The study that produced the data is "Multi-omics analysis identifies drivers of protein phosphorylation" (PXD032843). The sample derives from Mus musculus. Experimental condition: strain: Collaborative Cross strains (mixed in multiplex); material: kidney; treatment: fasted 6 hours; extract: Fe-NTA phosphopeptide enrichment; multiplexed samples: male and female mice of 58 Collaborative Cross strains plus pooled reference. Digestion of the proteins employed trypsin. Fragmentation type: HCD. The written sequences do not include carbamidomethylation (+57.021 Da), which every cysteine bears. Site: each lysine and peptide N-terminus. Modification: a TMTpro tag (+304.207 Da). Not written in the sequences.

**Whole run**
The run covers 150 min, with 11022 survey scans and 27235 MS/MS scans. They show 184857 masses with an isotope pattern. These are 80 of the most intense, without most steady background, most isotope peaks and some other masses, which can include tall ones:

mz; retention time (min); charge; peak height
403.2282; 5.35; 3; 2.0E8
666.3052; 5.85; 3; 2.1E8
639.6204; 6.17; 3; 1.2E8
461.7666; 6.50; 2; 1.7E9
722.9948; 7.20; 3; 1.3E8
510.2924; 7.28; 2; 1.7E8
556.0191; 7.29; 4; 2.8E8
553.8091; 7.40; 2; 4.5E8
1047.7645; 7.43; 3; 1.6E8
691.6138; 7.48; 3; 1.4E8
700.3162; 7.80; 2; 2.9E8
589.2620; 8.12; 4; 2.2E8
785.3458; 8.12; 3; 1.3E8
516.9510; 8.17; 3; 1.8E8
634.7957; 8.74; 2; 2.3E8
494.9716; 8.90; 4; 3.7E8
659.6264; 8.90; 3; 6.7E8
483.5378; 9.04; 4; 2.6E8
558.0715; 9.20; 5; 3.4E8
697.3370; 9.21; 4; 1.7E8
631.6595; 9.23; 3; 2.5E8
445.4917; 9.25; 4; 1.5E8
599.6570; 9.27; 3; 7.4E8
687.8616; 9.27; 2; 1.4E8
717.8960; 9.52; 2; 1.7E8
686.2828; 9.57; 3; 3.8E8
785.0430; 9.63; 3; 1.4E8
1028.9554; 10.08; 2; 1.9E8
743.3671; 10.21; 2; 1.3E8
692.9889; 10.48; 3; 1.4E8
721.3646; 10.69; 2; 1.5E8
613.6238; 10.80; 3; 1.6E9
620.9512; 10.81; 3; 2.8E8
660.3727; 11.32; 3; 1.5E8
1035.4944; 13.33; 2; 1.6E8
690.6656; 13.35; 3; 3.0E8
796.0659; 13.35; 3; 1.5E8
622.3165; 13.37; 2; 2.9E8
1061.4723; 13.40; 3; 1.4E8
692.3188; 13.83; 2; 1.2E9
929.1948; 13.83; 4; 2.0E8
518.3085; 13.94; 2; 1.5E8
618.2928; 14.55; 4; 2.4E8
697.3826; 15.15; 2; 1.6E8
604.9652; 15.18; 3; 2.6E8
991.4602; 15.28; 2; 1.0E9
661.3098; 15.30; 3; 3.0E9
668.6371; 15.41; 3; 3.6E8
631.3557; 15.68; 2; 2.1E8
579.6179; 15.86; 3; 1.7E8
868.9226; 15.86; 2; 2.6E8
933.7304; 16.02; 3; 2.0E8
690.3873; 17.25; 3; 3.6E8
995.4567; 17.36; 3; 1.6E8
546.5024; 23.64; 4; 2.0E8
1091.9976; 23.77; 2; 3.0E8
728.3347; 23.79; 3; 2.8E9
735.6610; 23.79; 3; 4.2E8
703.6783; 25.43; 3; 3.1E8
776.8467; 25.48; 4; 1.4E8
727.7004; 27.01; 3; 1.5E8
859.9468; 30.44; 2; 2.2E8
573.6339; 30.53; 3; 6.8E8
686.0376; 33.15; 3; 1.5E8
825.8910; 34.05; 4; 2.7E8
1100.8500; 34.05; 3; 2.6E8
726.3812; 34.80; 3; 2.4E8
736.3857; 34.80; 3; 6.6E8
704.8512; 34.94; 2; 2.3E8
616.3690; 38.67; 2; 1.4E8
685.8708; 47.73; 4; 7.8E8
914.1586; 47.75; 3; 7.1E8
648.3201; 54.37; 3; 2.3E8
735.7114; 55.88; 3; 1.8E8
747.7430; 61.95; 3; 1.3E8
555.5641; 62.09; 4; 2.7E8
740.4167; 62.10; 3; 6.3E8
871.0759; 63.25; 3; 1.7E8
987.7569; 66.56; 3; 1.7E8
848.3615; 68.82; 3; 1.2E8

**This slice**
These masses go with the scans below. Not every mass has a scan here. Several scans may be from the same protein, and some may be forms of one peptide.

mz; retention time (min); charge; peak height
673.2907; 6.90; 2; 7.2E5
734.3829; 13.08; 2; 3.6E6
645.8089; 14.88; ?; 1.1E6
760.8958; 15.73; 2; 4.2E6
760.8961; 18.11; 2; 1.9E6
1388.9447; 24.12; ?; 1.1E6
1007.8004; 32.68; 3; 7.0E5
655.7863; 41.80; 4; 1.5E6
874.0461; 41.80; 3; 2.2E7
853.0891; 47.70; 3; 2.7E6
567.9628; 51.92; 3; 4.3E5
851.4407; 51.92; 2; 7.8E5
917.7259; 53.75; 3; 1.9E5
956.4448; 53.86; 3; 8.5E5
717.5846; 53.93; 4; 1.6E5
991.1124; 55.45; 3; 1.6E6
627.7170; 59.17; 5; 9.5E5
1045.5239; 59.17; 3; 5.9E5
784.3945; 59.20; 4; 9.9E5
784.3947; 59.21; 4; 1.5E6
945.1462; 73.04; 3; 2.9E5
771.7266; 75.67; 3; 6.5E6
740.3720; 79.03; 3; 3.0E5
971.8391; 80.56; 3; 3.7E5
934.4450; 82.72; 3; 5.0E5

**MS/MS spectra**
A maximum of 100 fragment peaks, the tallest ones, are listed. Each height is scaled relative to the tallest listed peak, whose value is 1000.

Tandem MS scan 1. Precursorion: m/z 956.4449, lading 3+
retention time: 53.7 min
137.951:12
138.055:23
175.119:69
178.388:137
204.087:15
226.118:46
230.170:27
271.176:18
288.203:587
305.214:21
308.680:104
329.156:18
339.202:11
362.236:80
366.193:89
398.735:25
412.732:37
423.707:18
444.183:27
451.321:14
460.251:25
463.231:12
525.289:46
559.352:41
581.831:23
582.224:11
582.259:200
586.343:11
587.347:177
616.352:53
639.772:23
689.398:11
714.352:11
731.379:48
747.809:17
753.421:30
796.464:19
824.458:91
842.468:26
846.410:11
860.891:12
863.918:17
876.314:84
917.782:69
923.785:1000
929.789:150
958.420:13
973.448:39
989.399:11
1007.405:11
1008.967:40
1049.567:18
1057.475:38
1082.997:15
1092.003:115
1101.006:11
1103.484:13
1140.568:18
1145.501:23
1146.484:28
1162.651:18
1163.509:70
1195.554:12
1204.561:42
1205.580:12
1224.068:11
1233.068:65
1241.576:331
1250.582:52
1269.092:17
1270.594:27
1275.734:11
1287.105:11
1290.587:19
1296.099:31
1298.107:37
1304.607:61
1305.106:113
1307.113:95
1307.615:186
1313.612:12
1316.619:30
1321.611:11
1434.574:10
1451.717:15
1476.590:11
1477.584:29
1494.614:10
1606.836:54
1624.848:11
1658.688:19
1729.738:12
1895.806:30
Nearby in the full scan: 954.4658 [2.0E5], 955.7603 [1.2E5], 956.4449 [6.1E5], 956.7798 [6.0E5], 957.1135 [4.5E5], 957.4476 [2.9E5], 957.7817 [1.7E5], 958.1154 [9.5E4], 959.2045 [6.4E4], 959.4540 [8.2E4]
Call: GPQPS[Phospho]APQLLSEDGMEDDRGDLR (firm)
Source protein: Reduced folate transporter (Slc19a1, P41438)
Ion assignments: y1 (175.119), y2 (288.203), y4 (460.251), y5 (616.352), y5 2+ (308.680), y6 (731.379), y6 2+ (366.193), y7 (846.410), y7 2+ (423.707), y10 (1163.509), y10 2+ (582.259), y11 2+ (639.772), y13 (1494.614), y13 2+ (747.809), y15 2+ (860.891), y17 2+ (973.448), y18 2+ (1008.967), b1 (362.236), b3 (587.347), y2-NH3 (271.176), y6-NH3 (714.352), y8-NH3 (958.420), y10-H2O (1145.501), y10-NH3 (1146.484), y13-H2O (1476.590), y13-NH3 (1477.584), y20-H3PO4 2+ (1092.003), b5-H3PO4 (753.421), b6-H3PO4 (824.458), b8-H3PO4 (1049.567), b9-H3PO4 (1162.651), b10-H3PO4 (1275.734), b13-H3PO4 (1606.836), b21-H3PO4 2+ (1241.576), b22-H3PO4 2+ (1298.107), a3 (559.352), prec-H3PO4 3+ (923.785), internal-PQ (226.118), internal-DRG (329.156), internal-PQL (339.202), internal-DDRG (444.183), cleaved tag (305.214)

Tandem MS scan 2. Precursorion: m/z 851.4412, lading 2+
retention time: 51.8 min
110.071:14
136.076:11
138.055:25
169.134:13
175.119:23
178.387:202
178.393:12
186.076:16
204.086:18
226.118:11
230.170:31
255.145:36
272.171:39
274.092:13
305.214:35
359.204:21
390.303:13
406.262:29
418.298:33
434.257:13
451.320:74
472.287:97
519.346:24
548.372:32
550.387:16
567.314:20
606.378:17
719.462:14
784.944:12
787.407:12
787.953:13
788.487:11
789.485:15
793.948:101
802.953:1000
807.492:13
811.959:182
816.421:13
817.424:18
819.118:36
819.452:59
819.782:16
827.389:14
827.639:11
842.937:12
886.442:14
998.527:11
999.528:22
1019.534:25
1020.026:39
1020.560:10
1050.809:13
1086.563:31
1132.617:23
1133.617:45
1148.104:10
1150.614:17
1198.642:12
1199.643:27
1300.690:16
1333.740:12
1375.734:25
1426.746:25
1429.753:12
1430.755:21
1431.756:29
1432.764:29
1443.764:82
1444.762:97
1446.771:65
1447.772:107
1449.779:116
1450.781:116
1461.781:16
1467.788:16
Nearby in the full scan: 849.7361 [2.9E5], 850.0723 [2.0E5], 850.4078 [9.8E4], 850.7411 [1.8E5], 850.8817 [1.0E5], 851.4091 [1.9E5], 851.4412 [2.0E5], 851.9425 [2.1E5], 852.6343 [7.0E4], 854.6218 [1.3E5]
Call: TLSIS[Phospho]TQDLSPR (good)
Source protein: Kinesin light chain 3 (Klc3, Q91W40)
Ion assignments: y1 (175.119), y2 (272.171), y3 (359.204), y4 (472.287), y7 (816.421), b1 (406.262), b2 (519.346), b3 (606.378), b4 (719.462), y2-NH3 (255.145), y9-H3PO4 (998.527), y11-H3PO4 (1198.642), b5-H3PO4 (788.487), b8-H3PO4 (1132.617), cleaved tag (305.214)

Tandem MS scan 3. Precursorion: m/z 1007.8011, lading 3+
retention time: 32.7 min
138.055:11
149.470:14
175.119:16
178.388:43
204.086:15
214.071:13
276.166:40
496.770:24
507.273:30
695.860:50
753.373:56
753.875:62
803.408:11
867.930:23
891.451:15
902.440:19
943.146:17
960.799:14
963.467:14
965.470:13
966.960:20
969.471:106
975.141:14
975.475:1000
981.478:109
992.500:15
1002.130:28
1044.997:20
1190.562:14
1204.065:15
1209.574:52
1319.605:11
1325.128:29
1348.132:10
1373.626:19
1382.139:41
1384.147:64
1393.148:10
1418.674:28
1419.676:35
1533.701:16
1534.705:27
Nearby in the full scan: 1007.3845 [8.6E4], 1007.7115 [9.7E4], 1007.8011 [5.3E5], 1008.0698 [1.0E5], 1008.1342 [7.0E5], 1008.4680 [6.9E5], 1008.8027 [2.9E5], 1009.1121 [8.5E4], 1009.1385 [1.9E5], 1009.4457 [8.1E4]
Call: SDISERPSVDDVESET[Phospho]GSTGALETR (tentative); alternatively SDISERPSVDDVES[Phospho]ETGSTGALETR (speculative); alternatively SDISERPSVDDVESETGS[Phospho]TGALETR (speculative)
Same sequence; the site is what is uncertain.
Source protein: Phospholipid transfer protein C2CD2L (C2cd2l, Q80X80)
Ion assignments, taking the likeliest candidate: y1 (175.119), y2 (276.166), y9 (891.451), b2 (507.273), b6 2+ (496.770), b10 2+ (695.860), b11 2+ (753.373), b15 2+ (975.475), b23 2+ (1373.626), y12-H3PO4 (1190.562), y13-H3PO4 (1319.605), y14-H3PO4 (1418.674), y15-H3PO4 (1533.701), b14-NH3 2+ (902.440), b15-NH3 2+ (966.960), prec-H3PO4 3+ (975.141), prec-NH3 3+ (1002.130), b11 2+ 13C (753.875), y14-H3PO4 13C (1419.676), y15-H3PO4 13C (1534.705)

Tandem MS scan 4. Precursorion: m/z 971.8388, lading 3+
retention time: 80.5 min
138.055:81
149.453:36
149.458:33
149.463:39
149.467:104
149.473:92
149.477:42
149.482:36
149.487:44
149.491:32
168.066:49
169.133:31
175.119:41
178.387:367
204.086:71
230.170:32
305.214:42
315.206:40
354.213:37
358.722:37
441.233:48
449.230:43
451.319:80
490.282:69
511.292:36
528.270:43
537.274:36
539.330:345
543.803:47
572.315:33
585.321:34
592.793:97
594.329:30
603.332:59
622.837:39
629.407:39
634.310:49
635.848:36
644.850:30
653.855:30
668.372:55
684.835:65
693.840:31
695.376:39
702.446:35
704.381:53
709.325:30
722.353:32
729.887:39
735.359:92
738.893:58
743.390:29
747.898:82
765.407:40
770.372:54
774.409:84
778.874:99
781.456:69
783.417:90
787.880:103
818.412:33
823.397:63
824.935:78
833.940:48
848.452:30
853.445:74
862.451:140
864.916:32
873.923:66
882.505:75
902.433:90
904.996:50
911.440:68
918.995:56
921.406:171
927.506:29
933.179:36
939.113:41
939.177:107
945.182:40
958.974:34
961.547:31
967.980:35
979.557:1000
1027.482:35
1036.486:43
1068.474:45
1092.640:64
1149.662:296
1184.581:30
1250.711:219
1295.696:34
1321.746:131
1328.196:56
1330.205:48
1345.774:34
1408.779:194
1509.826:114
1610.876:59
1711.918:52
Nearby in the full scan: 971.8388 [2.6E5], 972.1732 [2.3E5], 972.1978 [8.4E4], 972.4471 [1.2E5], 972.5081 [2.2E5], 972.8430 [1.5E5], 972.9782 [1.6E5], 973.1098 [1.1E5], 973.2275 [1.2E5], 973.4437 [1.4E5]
Call: RVS[Phospho]STWTTTTSATGLPTLEPAPVR (fair); alternatively RVSS[Phospho]TWTTTTSATGLPTLEPAPVR (speculative)
Same sequence; the site is what is uncertain.
Source protein: cGMP-inhibited 3',5'-cyclic phosphodiesterase 3A (Pde3a, Q9Z0X4)
Ion assignments, taking the likeliest candidate: y1 (175.119), y5 (539.330), y6 (668.372), y7 (781.456), y8 (882.505), y9 (979.557), y9 2+ (490.282), y10 (1092.640), y11 (1149.662), y12 (1250.711), y13 (1321.746), y14 (1408.779), y15 (1509.826), y16 (1610.876), y17 (1711.918), y23 3+ (818.412), b14 2+ (911.440), b15 2+ (967.980), y3-NH3 (354.213), y9-H2O (961.547), b3-H3PO4 (629.407), b3-H3PO4 2+ (315.206), b4-H3PO4 2+ (358.722), b5-H2O 2+ (449.230), b7-H2O (1184.581), b7-H2O 2+ (592.793), b8-H3PO4 2+ (603.332), b9-H3PO4 2+ (653.855), b9-H2O 2+ (693.840), b10-H3PO4 2+ (704.381), b11-H3PO4 2+ (747.898), b11-H2O 2+ (787.880), b12-H3PO4 2+ (783.417), b12-H2O 2+ (823.397), b13-H3PO4 2+ (833.940), b13-H2O 2+ (873.923), b14-H3PO4 2+ (862.451), b14-H2O 2+ (902.433), b15-H3PO4 2+ (918.995), b15-H2O 2+ (958.974), prec-H3PO4 3+ (939.177), internal-PTLE (441.233), cleaved tag (305.214)

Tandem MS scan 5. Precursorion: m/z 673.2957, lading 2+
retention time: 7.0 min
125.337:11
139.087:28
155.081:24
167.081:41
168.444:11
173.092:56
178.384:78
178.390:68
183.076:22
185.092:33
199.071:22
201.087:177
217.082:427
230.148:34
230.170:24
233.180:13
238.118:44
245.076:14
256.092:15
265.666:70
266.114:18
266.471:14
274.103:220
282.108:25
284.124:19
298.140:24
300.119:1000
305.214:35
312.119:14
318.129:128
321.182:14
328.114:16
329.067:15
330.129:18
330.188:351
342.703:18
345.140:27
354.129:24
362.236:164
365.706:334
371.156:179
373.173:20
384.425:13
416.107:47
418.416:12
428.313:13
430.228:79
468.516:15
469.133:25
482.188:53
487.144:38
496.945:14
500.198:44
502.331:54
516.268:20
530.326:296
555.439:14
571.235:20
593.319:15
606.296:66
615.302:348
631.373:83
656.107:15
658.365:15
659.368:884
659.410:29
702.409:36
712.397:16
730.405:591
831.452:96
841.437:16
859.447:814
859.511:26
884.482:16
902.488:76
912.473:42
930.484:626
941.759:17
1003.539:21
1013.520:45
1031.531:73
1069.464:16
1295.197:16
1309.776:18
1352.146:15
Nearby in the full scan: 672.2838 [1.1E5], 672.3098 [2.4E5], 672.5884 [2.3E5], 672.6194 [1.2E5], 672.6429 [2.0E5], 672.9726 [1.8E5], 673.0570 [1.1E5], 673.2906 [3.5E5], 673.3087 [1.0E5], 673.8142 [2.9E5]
Call: GPAEAEATT[Phospho]D (firm)
Source protein: Twinfilin-1 (Twf1, Q91YR1)
Ion assignments: y3 (416.107), y4 (487.144), b1 (362.236), b3 (530.326), b4 (659.368), b5 (730.405), b6 (859.447), b7 (930.484), b8 (1031.531), y2-H3PO4 (217.082), y3-H3PO4 (318.129), y4-H2O (469.133), b5-H2O (712.397), b6-H2O (841.437), b7-H2O (912.473), b8-H2O (1013.520), a3 (502.331), a4 (631.373), a5 (702.409), a6 (831.452), a7 (902.488), a8 (1003.539), internal-AT-H2O (155.081), internal-AT (173.092), internal-AE-H2O (183.076), internal-AE (201.087), internal-PAE (298.140), internal-EAE-H2O (312.119), internal-EAE (330.129), internal-AEAT (373.173), cleaved tag (305.214)

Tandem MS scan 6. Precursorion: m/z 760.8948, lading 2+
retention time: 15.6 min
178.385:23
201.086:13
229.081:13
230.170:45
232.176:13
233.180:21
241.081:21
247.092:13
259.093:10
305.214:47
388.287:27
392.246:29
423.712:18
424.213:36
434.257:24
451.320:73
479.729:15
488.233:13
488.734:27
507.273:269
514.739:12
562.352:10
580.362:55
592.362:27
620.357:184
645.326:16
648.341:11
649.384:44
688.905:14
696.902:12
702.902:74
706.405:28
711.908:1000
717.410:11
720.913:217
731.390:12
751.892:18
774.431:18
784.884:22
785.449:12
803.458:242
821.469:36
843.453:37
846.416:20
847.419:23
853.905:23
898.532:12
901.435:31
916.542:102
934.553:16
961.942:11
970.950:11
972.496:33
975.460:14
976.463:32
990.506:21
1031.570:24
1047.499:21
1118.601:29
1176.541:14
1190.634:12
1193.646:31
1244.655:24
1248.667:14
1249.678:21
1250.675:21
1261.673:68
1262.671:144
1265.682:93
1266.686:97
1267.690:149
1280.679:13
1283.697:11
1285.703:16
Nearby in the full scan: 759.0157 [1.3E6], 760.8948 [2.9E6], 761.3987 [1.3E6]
Call: SDLPGS[Phospho]EK (firm)
Source protein: Na(+)/H(+) exchange regulatory cofactor NHE-RF2 (Nherf2, Q9JHL1)
Ion assignments: y1 (451.320), y2 (580.362), y5 (901.435), b1 (392.246), b2 (507.273), b3 (620.357), b4 (717.410), b5 (774.431), y2-H2O (562.352), y3-H3PO4 (649.384), y4-H3PO4 (706.405), y5-H3PO4 (803.458), y6-H3PO4 (916.542), y7-H3PO4 (1031.570), b6-H3PO4 (843.453), b7-H3PO4 (972.496), a3 (592.362), prec-H3PO4 2+ (711.908), prec-H2O 2+ (751.892), cleaved tag (305.214)

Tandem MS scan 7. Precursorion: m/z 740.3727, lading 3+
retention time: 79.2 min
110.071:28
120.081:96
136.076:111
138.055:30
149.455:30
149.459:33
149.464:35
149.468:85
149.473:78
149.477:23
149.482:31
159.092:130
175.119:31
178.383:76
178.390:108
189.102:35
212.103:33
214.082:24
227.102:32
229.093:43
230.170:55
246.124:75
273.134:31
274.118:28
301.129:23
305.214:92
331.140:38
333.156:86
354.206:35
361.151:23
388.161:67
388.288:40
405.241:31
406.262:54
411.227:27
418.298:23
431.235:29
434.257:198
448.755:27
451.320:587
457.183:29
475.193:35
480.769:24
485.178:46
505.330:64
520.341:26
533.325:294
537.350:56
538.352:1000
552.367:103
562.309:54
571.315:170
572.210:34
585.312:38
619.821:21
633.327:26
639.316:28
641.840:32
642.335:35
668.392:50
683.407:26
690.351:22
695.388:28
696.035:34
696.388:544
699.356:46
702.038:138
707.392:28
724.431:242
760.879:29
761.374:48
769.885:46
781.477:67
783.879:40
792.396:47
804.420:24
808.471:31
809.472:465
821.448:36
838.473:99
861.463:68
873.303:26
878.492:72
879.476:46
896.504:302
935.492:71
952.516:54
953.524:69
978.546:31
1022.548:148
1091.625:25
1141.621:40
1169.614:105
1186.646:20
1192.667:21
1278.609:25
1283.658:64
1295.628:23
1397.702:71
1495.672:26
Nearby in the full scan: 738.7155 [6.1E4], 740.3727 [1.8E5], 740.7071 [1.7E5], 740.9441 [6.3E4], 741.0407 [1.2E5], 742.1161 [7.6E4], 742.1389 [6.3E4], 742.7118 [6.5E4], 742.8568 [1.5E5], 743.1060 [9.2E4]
Call: EVYLSGS[Phospho]FNNWSK (firm)
Source protein: 5'-AMP-activated protein kinase subunit beta-1 (Prkab1, Q9R078)
Ion assignments: y1 (451.320), y2 (538.352), y3 (724.431), y4 (838.473), y5 (952.516), b1 (434.257), b2 (533.325), b3 (696.388), b4 (809.472), b5 (896.504), b6 (953.524), b10 (1495.672), y2-H2O (520.341), y3-NH3 2+ (354.206), y4-NH3 (821.448), y4-NH3 2+ (411.227), b5-H2O (878.492), b7-H3PO4 (1022.548), b8-H3PO4 (1169.614), b9-H3PO4 (1283.658), b10-H3PO4 (1397.702), a1 (406.262), a2 (505.330), a3 (668.392), a4 (781.477), internal-NN (229.093), internal-WS-CO (246.124), internal-NW-CO (273.134), internal-WS (274.118), internal-NW (301.129), internal-NWS (388.161), imm(F) (120.081), imm(Y) (136.076), imm(W) (159.092), cleaved tag (305.214)

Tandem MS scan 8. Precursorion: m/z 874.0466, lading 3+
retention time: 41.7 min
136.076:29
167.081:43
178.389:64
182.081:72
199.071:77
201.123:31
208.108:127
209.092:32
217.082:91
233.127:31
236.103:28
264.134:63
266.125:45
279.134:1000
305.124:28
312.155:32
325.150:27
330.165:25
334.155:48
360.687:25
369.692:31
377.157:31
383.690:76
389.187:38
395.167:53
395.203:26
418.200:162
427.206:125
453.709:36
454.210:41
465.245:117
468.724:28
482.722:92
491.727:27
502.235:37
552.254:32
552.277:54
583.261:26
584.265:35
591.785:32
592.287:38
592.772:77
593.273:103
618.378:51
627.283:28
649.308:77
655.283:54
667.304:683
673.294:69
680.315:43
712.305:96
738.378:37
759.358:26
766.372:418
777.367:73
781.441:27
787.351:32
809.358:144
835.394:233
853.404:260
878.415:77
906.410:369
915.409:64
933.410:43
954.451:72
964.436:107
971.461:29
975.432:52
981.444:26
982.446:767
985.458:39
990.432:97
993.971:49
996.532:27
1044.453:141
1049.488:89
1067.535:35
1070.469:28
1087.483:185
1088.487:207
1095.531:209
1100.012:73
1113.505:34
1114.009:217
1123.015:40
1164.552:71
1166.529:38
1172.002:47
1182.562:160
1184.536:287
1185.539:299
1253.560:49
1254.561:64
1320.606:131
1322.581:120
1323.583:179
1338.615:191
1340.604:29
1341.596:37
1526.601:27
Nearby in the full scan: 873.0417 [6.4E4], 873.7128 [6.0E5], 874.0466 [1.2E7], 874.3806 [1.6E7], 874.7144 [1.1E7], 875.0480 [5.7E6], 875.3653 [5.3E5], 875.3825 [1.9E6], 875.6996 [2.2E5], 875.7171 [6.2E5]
Call: CSDVSELSSS[Phospho]PPGPYHQEPY (good)
Source protein: 5'-AMP-activated protein kinase subunit beta-1 (Prkab1, Q9R078)
Ion assignments: y1 (182.081), y2 (279.134), y5 (673.294), y7 (933.410), y8 (990.432), y9 (1087.483), y10 (1184.536), y10 2+ (592.772), b1 (465.245), b2 (552.277), b3 (667.304), b4 (766.372), b5 (853.404), b6 (982.446), b7 (1095.531), b8 (1182.562), y5-H2O (655.283), y10-H2O (1166.529), y11-H3PO4 (1253.560), y11-H3PO4 2+ (627.283), b5-H2O (835.394), b6-H2O (964.436), b8-H2O (1164.552), b10-H3PO4 (1338.615), b16-H3PO4 2+ (993.971), a4 (738.378), a6 (954.451), a7 (1067.535), internal-SE-H2O (199.071), internal-LS (201.123), internal-SE (217.082), internal-HQ (266.125), internal-SEL-H2O (312.155), internal-SEL (330.165), internal-HQE-H2O (377.157), internal-HQE (395.167), internal-PGPYH (552.254), internal-PPGPYH (649.308), internal-PGPYHQ (680.315), imm(Y) (136.076), y10 2+ 13C (593.273), y9 13C (1088.487), y10 13C (1185.539), y11-H3PO4 13C (1254.561)

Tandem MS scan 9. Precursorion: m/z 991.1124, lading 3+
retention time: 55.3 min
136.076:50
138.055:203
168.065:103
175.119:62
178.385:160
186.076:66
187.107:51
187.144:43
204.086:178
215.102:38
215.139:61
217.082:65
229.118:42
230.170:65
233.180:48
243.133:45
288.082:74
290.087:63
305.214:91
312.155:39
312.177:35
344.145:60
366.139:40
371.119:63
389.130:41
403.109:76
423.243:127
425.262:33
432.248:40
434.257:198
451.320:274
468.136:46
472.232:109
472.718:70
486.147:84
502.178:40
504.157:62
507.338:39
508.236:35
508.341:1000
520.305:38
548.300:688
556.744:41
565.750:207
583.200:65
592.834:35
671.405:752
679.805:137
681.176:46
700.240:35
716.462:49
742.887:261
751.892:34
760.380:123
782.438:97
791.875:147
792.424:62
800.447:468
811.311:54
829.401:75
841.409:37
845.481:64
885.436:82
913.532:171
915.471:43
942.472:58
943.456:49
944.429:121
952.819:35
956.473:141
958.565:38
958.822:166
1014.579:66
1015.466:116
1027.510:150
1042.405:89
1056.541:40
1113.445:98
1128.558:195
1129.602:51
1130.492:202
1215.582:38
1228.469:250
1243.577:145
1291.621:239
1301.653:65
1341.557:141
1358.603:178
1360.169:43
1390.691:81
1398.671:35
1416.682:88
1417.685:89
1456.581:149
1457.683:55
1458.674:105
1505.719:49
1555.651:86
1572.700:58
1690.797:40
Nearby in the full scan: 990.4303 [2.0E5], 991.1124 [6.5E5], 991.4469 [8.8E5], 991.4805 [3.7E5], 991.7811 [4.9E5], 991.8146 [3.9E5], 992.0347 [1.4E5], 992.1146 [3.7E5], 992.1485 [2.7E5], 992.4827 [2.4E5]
Call: unknown

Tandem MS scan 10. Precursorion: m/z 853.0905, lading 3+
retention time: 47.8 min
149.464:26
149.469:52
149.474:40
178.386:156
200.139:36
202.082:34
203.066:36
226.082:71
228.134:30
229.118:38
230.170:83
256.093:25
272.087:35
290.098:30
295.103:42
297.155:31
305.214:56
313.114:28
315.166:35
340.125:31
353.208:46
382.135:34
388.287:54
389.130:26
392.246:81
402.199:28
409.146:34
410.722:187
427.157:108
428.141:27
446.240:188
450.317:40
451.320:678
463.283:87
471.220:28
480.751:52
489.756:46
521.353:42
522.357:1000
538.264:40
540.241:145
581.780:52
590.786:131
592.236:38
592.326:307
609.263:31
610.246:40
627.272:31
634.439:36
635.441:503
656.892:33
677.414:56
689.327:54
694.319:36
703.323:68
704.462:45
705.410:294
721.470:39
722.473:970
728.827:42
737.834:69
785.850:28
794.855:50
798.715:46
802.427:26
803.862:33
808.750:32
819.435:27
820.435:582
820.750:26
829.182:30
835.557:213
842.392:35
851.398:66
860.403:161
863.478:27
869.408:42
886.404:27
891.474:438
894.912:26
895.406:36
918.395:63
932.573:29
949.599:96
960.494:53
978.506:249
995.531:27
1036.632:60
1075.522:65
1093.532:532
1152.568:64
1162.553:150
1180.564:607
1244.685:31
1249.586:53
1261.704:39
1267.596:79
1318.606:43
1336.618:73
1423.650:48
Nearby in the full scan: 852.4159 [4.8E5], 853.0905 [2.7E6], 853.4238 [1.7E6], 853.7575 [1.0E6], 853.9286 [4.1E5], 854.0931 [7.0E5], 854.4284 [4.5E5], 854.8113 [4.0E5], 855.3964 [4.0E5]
Call: SAELDASDSSS[Phospho]SSNLSLAK (tentative); alternatively SAELDASDSSSS[Phospho]SNLSLAK (speculative)
Same sequence; the site is what is uncertain.
Source protein: MAP/microtubule affinity-regulating kinase 3 (Mark3, Q03141)
Ion assignments, taking the likeliest candidate: y1 (451.320), y2 (522.357), y3 (635.441), y4 (722.473), y5 (835.557), y6 (949.599), y7 (1036.632), y14 2+ (869.408), b1 (392.246), b2 (463.283), b3 (592.326), b4 (705.410), b5 (820.435), b6 (891.474), b7 (978.506), b8 (1093.532), b9 (1180.564), b10 (1267.596), y4-H2O (704.462), y6-NH3 (932.573), y14-H2O 2+ (860.403), b5-H2O (802.427), b7-H2O (960.494), b8-H2O (1075.522), b9-H2O (1162.553), b10-H2O (1249.586), b11-H3PO4 (1336.618), b12-H3PO4 (1423.650), a4 (677.414), a6 (863.478), a9 (1152.568), internal-NL-CO (200.139), internal-SN (202.082), internal-SD (203.066), internal-NL (228.134), internal-LD (229.118), internal-SDS-H2O (272.087), internal-SDS (290.098), internal-SNL-H2O (297.155), internal-SNL (315.166), internal-DASD (389.130), internal-SSNL (402.199), cleaved tag (305.214)

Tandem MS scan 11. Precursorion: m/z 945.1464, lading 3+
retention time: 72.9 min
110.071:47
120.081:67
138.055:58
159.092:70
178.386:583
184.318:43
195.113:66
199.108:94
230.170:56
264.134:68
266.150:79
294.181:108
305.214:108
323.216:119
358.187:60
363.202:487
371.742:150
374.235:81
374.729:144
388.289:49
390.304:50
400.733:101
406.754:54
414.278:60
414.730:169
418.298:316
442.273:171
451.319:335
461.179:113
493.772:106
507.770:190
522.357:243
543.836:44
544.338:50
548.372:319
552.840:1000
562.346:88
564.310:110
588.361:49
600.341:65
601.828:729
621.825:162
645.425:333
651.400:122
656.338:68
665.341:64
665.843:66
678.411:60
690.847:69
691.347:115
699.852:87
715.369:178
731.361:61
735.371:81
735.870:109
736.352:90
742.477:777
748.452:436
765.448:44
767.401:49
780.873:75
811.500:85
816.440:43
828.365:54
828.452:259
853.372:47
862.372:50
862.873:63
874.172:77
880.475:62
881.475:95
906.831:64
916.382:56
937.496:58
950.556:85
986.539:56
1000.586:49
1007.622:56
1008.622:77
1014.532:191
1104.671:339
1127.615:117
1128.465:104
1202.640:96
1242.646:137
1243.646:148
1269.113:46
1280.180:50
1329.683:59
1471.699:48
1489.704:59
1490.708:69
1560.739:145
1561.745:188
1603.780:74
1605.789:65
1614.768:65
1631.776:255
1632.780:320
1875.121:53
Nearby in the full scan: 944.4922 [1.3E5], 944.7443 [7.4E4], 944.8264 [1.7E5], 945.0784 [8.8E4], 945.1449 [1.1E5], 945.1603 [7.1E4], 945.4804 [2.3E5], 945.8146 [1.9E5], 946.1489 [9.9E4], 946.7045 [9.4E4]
Call: HGTDLWLDSCAAPPVS[Phospho]PPPK (firm)
Source protein: ADP-ribosylation factor GTPase-activating protein 3 (Arfgap3, Q9D8S3)
Ion assignments: y1 (451.319), y2 (548.372), y3 (645.425), y3 2+ (323.216), y4 (742.477), y4 2+ (371.742), y8 (1202.640), y8 2+ (601.828), b1 (442.273), b3 (600.341), b4 (715.369), b4 2+ (358.187), b5 (828.452), b5 2+ (414.730), b6 (1014.532), b6 2+ (507.770), b7 (1127.615), b7 2+ (564.310), b8 (1242.646), b8 2+ (621.825), b9 (1329.683), b9 2+ (665.341), b10 (1489.704), b11 (1560.739), b11 2+ (780.873), b12 (1631.776), y5-H3PO4 (811.500), y7-H3PO4 (1007.622), y8-H3PO4 (1104.671), y8-H3PO4 2+ (552.840), y9-H3PO4 2+ (588.361), b9-H2O 2+ (656.338), b10-H2O (1471.699), b10-H2O 2+ (736.352), a1 (414.278), a6 (986.539), a12 (1603.780), internal-PP (195.113), internal-APP (266.150), internal-PPV (294.181), internal-PPVS[Phospho] (461.179), imm(H) (110.071), imm(W) (159.092), cleaved tag (305.214), b9 2+ 13C (665.843), b8 13C (1243.646), b10 13C (1490.708), b11 13C (1561.745), b12 13C (1632.780)

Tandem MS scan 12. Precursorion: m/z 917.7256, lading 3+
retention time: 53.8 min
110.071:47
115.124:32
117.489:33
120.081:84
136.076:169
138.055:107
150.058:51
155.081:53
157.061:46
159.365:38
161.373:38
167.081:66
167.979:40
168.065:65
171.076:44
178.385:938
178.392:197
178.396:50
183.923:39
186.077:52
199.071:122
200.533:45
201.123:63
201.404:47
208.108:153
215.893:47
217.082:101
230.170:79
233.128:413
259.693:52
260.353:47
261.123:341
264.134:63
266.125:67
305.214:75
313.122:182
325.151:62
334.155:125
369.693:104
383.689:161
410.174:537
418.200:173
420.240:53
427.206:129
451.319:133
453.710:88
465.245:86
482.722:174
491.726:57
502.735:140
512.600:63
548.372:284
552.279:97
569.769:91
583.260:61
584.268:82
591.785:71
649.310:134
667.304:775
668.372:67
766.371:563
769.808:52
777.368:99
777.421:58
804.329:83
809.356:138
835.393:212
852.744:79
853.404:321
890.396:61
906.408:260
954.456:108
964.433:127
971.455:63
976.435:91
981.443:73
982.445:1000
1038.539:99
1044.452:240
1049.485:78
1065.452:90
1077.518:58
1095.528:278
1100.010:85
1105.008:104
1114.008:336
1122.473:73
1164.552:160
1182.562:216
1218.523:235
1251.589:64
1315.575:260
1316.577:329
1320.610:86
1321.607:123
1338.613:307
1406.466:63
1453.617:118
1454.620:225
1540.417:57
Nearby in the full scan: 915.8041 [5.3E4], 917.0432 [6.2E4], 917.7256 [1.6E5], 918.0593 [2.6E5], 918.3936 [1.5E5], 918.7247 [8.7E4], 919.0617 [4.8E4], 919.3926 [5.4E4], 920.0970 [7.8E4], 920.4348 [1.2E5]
Relative to scan 8, the neutral mass is about 131.04 Da heavier. The peaks in common include that scan's b1, b2, b3, b4, b5, b6, b7 and b8. Moved by the same mass: scan 8's y1 to 313.122 (y2 here), y2 to 410.174 (y3 here), y5 to 804.329 (y6 here), y9 to 1218.523 (y10 here), y10 to 1315.575 (y11 here).
Call: CSDVSELSSS[Phospho]PPGPYHQEPYM (fair); alternatively CSDVSELSS[Phospho]SPPGPYHQEPYM (speculative)
Same sequence; the site is what is uncertain.
Source protein: 5'-AMP-activated protein kinase subunit beta-1 (Prkab1, Q9R078)
Ion assignments, taking the likeliest candidate: y1 (150.058), y2 (313.122), y3 (410.174), y6 (804.329), y10 (1218.523), y11 (1315.575), b1 (465.245), b2 (552.279), b3 (667.304), b4 (766.371), b5 (853.404), b6 (982.445), b7 (1095.528), b8 (1182.562), b5-H2O (835.393), b6-H2O (964.433), b7-H2O (1077.518), b8-H2O (1164.552), b9-H2O (1251.589), b10-H3PO4 (1338.613), a6 (954.456), internal-PG (155.081), internal-SE-H2O (199.071), internal-LS (201.123), internal-SE (217.082), internal-PY-CO (233.128), internal-PY (261.123), internal-HQ (266.125), internal-PPGPYH (649.310), imm(H) (110.071), imm(Y) (136.076), cleaved tag (305.214), y11 13C (1316.577)

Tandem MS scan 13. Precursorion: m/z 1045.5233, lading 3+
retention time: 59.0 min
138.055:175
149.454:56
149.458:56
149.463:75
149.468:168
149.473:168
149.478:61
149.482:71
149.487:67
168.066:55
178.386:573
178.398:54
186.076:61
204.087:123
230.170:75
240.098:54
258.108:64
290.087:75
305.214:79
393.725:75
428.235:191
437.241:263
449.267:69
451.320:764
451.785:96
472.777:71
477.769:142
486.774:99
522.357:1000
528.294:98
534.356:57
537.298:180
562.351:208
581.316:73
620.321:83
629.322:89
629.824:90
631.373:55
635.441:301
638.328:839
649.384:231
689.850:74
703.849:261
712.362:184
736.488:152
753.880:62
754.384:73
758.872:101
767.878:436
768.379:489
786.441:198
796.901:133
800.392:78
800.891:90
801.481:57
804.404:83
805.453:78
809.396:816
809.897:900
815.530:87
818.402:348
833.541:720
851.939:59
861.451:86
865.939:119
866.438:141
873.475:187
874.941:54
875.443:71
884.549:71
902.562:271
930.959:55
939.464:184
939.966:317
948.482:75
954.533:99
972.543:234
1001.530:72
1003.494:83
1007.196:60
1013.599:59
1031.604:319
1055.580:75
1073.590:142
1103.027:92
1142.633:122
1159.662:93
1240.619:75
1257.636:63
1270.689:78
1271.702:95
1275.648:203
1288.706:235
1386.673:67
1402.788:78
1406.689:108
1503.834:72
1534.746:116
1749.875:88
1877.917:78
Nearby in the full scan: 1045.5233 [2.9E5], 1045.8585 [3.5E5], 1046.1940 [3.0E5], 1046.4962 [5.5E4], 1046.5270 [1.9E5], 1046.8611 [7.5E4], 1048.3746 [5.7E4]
Call: SGISHSVTSDMQTIEQES[Phospho]PTLAK (firm)
Source protein: ADP-ribosylation factor GTPase-activating protein 3 (Arfgap3, Q9D8S3)
Ion assignments: y1 (451.320), y2 (522.357), y3 (635.441), y4 (736.488), y5 (833.541), y8 (1257.636), y8 2+ (629.322), y9 (1386.673), b2 (449.267), b3 (562.351), b4 (649.384), b5 (786.441), b5 2+ (393.725), b6 (873.475), b6 2+ (437.241), b7 (972.543), b7 2+ (486.774), b8 (1073.590), b8 2+ (537.298), b10 (1275.648), b10 2+ (638.328), b11 (1406.689), b11 2+ (703.849), b12 (1534.746), b12 2+ (767.878), b13 2+ (818.402), b14 2+ (874.941), b15 (1877.917), b15 2+ (939.464), b16 2+ (1003.494), y5-H2O (815.530), y6-H3PO4 (902.562), y6-H3PO4 2+ (451.785), y7-H3PO4 (1031.604), y8-H3PO4 (1159.662), y8-NH3 (1240.619), y8-H2O 2+ (620.321), y9-H3PO4 (1288.706), b4-H2O (631.373), b6-H2O 2+ (428.235), b7-H2O (954.533), b7-H2O 2+ (477.769), b8-H2O (1055.580), b8-H2O 2+ (528.294), b12-H2O 2+ (758.872), b13-H2O 2+ (809.396), b14-H2O 2+ (865.939), b14-NH3 2+ (866.438), b15-NH3 2+ (930.959), a3 (534.356), internal-EQ-H2O (240.098), internal-EQ (258.108), cleaved tag (305.214), y8 2+ 13C (629.824), b12 2+ 13C (768.379), b13-H2O 2+ 13C (809.897), b14 2+ 13C (875.443), b15 2+ 13C (939.966)

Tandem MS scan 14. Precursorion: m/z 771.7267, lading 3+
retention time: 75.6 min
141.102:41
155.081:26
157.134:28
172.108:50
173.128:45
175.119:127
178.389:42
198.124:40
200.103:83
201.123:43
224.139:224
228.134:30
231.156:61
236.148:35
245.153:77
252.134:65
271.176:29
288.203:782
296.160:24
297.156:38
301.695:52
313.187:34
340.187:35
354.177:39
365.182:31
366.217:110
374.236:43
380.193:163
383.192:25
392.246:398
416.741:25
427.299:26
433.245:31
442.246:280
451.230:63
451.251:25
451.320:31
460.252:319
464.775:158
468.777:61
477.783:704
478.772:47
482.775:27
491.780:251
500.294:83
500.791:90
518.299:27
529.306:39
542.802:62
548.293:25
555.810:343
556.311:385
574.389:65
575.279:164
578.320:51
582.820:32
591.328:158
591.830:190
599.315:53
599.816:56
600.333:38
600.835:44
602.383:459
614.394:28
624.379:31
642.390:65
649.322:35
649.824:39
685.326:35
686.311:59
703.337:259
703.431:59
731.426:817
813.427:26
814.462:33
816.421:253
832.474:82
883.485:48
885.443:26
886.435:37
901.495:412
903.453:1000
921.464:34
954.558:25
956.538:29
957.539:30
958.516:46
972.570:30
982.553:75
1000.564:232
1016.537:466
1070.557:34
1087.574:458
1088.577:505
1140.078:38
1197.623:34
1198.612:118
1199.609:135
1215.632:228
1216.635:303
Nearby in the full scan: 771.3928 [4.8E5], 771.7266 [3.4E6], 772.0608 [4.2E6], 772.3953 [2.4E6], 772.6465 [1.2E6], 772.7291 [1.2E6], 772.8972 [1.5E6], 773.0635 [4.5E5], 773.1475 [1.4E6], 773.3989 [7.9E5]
Call: SPLETS[Phospho]VQAISLQDGDLR (firm)
Source protein: Reduced folate transporter (Slc19a1, P41438)
Ion assignments: y1 (175.119), y2 (288.203), y4 (460.252), y5 (575.279), y6 (703.337), y7 (816.421), y8 (903.453), y9 (1016.537), y10 (1087.574), y11 (1215.632), b1 (392.246), b3 (602.383), b4 (731.426), b5 (832.474), y2-NH3 (271.176), y4-H2O (442.246), y6-H2O (685.326), y6-NH3 (686.311), y8-H2O (885.443), y8-NH3 (886.435), y10-NH3 (1070.557), y11-H2O (1197.623), y11-NH3 (1198.612), y11-H2O 2+ (599.315), b5-H2O (814.462), b6-H3PO4 (901.495), b7-H3PO4 (1000.564), a3 (574.389), a4 (703.431), internal-QA-CO (172.108), internal-IS-CO (173.128), internal-QA (200.103), internal-IS (201.123), internal-VQ (228.134), internal-QAI (313.187), internal-PLE (340.187), y11-H2O 2+ 13C (599.816), y10 13C (1088.577), y11-NH3 13C (1199.609), y11 13C (1216.635)

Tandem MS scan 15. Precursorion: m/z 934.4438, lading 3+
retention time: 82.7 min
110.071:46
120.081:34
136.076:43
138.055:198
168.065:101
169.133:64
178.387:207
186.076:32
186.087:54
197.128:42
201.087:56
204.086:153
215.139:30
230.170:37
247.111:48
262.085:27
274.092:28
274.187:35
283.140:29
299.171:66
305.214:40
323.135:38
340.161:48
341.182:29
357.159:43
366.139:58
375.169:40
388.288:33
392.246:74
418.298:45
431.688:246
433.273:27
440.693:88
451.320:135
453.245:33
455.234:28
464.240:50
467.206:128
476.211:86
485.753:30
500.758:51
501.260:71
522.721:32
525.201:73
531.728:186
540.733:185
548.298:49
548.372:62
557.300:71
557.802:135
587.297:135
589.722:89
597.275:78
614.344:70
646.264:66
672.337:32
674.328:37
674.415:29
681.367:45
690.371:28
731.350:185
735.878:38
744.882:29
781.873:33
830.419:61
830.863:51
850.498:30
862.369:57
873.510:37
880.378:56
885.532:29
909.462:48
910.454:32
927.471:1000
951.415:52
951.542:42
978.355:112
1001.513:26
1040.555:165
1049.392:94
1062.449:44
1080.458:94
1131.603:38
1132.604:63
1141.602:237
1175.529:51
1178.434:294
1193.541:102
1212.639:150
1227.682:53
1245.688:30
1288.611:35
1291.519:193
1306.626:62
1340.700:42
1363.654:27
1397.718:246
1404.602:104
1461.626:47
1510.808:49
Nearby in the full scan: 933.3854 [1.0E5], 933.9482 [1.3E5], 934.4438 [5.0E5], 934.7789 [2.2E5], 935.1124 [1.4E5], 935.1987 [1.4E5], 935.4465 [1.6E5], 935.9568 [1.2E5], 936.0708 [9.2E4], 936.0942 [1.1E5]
Call: SSS[Phospho]CGDAELLGQATLPVGSPSRPM (tentative); alternatively SS[Phospho]SCGDAELLGQATLPVGSPSRPM (tentative)
Same sequence; the site is what is uncertain.
Source protein: Phospholipid transfer protein C2CD2L (C2cd2l, Q80X80)
Ion assignments, taking the likeliest candidate: y2 (247.111), y5 (587.297), y6 (674.328), y7 (731.350), y8 (830.419), y9 (927.471), y9 2+ (464.240), y10 (1040.555), y11 (1141.602), y12 (1212.639), y13 (1340.700), y14 (1397.718), y15 (1510.808), b1 (392.246), b6 (978.355), b7 (1049.392), b8 (1178.434), b9 (1291.519), b10 (1404.602), b11 (1461.626), y9-H2O (909.462), y9-H2O 2+ (455.234), b3-H3PO4 (548.298), b6-H3PO4 (880.378), b7-H3PO4 (951.415), b8-H3PO4 (1080.458), b9-H3PO4 (1193.541), b10-H3PO4 (1306.626), b11-H3PO4 (1363.654), internal-PV-CO (169.133), internal-GQ (186.087), internal-PV (197.128), internal-AE (201.087), internal-TL (215.139), internal-LGQ (299.171), internal-PVGS (341.182), cleaved tag (305.214), y9-H2O 13C (910.454)

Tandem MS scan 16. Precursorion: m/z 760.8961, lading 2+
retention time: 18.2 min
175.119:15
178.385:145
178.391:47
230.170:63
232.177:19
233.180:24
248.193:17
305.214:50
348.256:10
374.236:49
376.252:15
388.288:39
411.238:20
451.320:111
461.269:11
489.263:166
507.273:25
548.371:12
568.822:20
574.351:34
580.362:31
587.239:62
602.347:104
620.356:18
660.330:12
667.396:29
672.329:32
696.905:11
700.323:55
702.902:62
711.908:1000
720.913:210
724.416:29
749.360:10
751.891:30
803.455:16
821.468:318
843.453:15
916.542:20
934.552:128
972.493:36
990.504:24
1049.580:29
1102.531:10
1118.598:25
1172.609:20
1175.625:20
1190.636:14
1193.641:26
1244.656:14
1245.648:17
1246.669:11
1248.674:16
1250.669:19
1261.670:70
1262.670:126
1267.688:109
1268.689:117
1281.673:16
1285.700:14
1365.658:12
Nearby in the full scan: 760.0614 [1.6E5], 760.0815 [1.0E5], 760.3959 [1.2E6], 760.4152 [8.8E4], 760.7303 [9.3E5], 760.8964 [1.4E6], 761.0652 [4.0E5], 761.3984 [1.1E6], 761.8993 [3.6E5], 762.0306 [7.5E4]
Call: S[Phospho]DLPGSEK (firm)
Source protein: Na(+)/H(+) exchange regulatory cofactor NHE-RF2 (Nherf2, Q9JHL1)
Ion assignments: y1 (451.320), y2 (580.362), y3 (667.396), y4 (724.416), y5 (821.468), y5 2+ (411.238), y6 (934.552), y7 (1049.580), b2 (587.239), b3 (700.323), y5-H2O (803.455), y6-H2O (916.542), b2-H3PO4 (489.263), b3-H3PO4 (602.347), b6-H3PO4 (843.453), b7-H3PO4 (972.493), a3 (672.329), prec-H3PO4 2+ (711.908), prec-H2O 2+ (751.891), cleaved tag (305.214)

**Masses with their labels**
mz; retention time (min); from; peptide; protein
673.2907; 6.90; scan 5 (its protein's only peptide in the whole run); GPAEAEATT[Phospho]D; Twf1 (rests on one peptide)
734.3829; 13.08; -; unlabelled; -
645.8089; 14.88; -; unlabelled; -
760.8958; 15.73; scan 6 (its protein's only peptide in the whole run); SDLPGS[Phospho]EK; Nherf2 (rests on one peptide)
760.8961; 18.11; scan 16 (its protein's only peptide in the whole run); S[Phospho]DLPGSEK; Nherf2 (rests on one peptide)
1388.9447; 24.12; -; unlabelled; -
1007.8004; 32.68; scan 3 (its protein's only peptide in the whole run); SDISERPSVDDVESET[Phospho]GSTGALETR (site uncertain); C2cd2l (rests on one peptide)
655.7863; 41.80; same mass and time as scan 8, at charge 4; CSDVSELSSS[Phospho]PPGPYHQEPY; Prkab1
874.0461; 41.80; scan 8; CSDVSELSSS[Phospho]PPGPYHQEPY; Prkab1
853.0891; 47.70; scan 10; SAELDASDSSS[Phospho]SSNLSLAK (site uncertain); Mark3
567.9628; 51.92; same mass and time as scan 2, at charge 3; TLSIS[Phospho]TQDLSPR; Klc3
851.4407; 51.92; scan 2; TLSIS[Phospho]TQDLSPR; Klc3
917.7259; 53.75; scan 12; CSDVSELSSS[Phospho]PPGPYHQEPYM (site uncertain); Prkab1
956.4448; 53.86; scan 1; GPQPS[Phospho]APQLLSEDGMEDDRGDLR; Slc19a1
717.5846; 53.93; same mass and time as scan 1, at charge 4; GPQPS[Phospho]APQLLSEDGMEDDRGDLR; Slc19a1
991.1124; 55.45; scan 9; unlabelled; -
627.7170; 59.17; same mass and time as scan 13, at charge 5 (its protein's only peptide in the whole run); SGISHSVTSDMQTIEQES[Phospho]PTLAK; Arfgap3 (rests on one peptide)
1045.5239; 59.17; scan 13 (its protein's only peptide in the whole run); SGISHSVTSDMQTIEQES[Phospho]PTLAK; Arfgap3 (rests on one peptide)
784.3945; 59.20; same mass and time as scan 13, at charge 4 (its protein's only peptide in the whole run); SGISHSVTSDMQTIEQES[Phospho]PTLAK; Arfgap3 (rests on one peptide)
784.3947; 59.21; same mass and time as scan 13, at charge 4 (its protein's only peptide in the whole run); SGISHSVTSDMQTIEQES[Phospho]PTLAK; Arfgap3 (rests on one peptide)
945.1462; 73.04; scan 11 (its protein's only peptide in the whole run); HGTDLWLDSCAAPPVS[Phospho]PPPK; Arfgap3 (rests on one peptide)
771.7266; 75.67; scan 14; SPLETS[Phospho]VQAISLQDGDLR; Slc19a1
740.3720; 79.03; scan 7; EVYLSGS[Phospho]FNNWSK; Prkab1
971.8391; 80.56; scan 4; RVS[Phospho]STWTTTTSATGLPTLEPAPVR (site uncertain); Pde3a
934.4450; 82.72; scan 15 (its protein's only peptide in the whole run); SSS[Phospho]CGDAELLGQATLPVGSPSRPM (site uncertain); C2cd2l (rests on one peptide)

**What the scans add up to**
- Scans 1 and 14: 2 peptides of Reduced folate transporter (Slc19a1, P41438). These scans cover residues 467-507 of its 512 residues.
- Scans 3 and 15: 2 peptides of Phospholipid transfer protein C2CD2L (C2cd2l, Q80X80). These scans cover residues 356-379 and 606-630 of its 706 residues.
- Scans 7, 8 and 12: 3 peptides of 5'-AMP-activated protein kinase subunit beta-1 (Prkab1, Q9R078). These scans cover residues 90-102 and 173-193 of its 270 residues.
- Scans 11 and 13: 2 peptides of ADP-ribosylation factor GTPase-activating protein 3 (Arfgap3, Q9D8S3). These scans cover residues 128-147 and 314-336 of its 523 residues.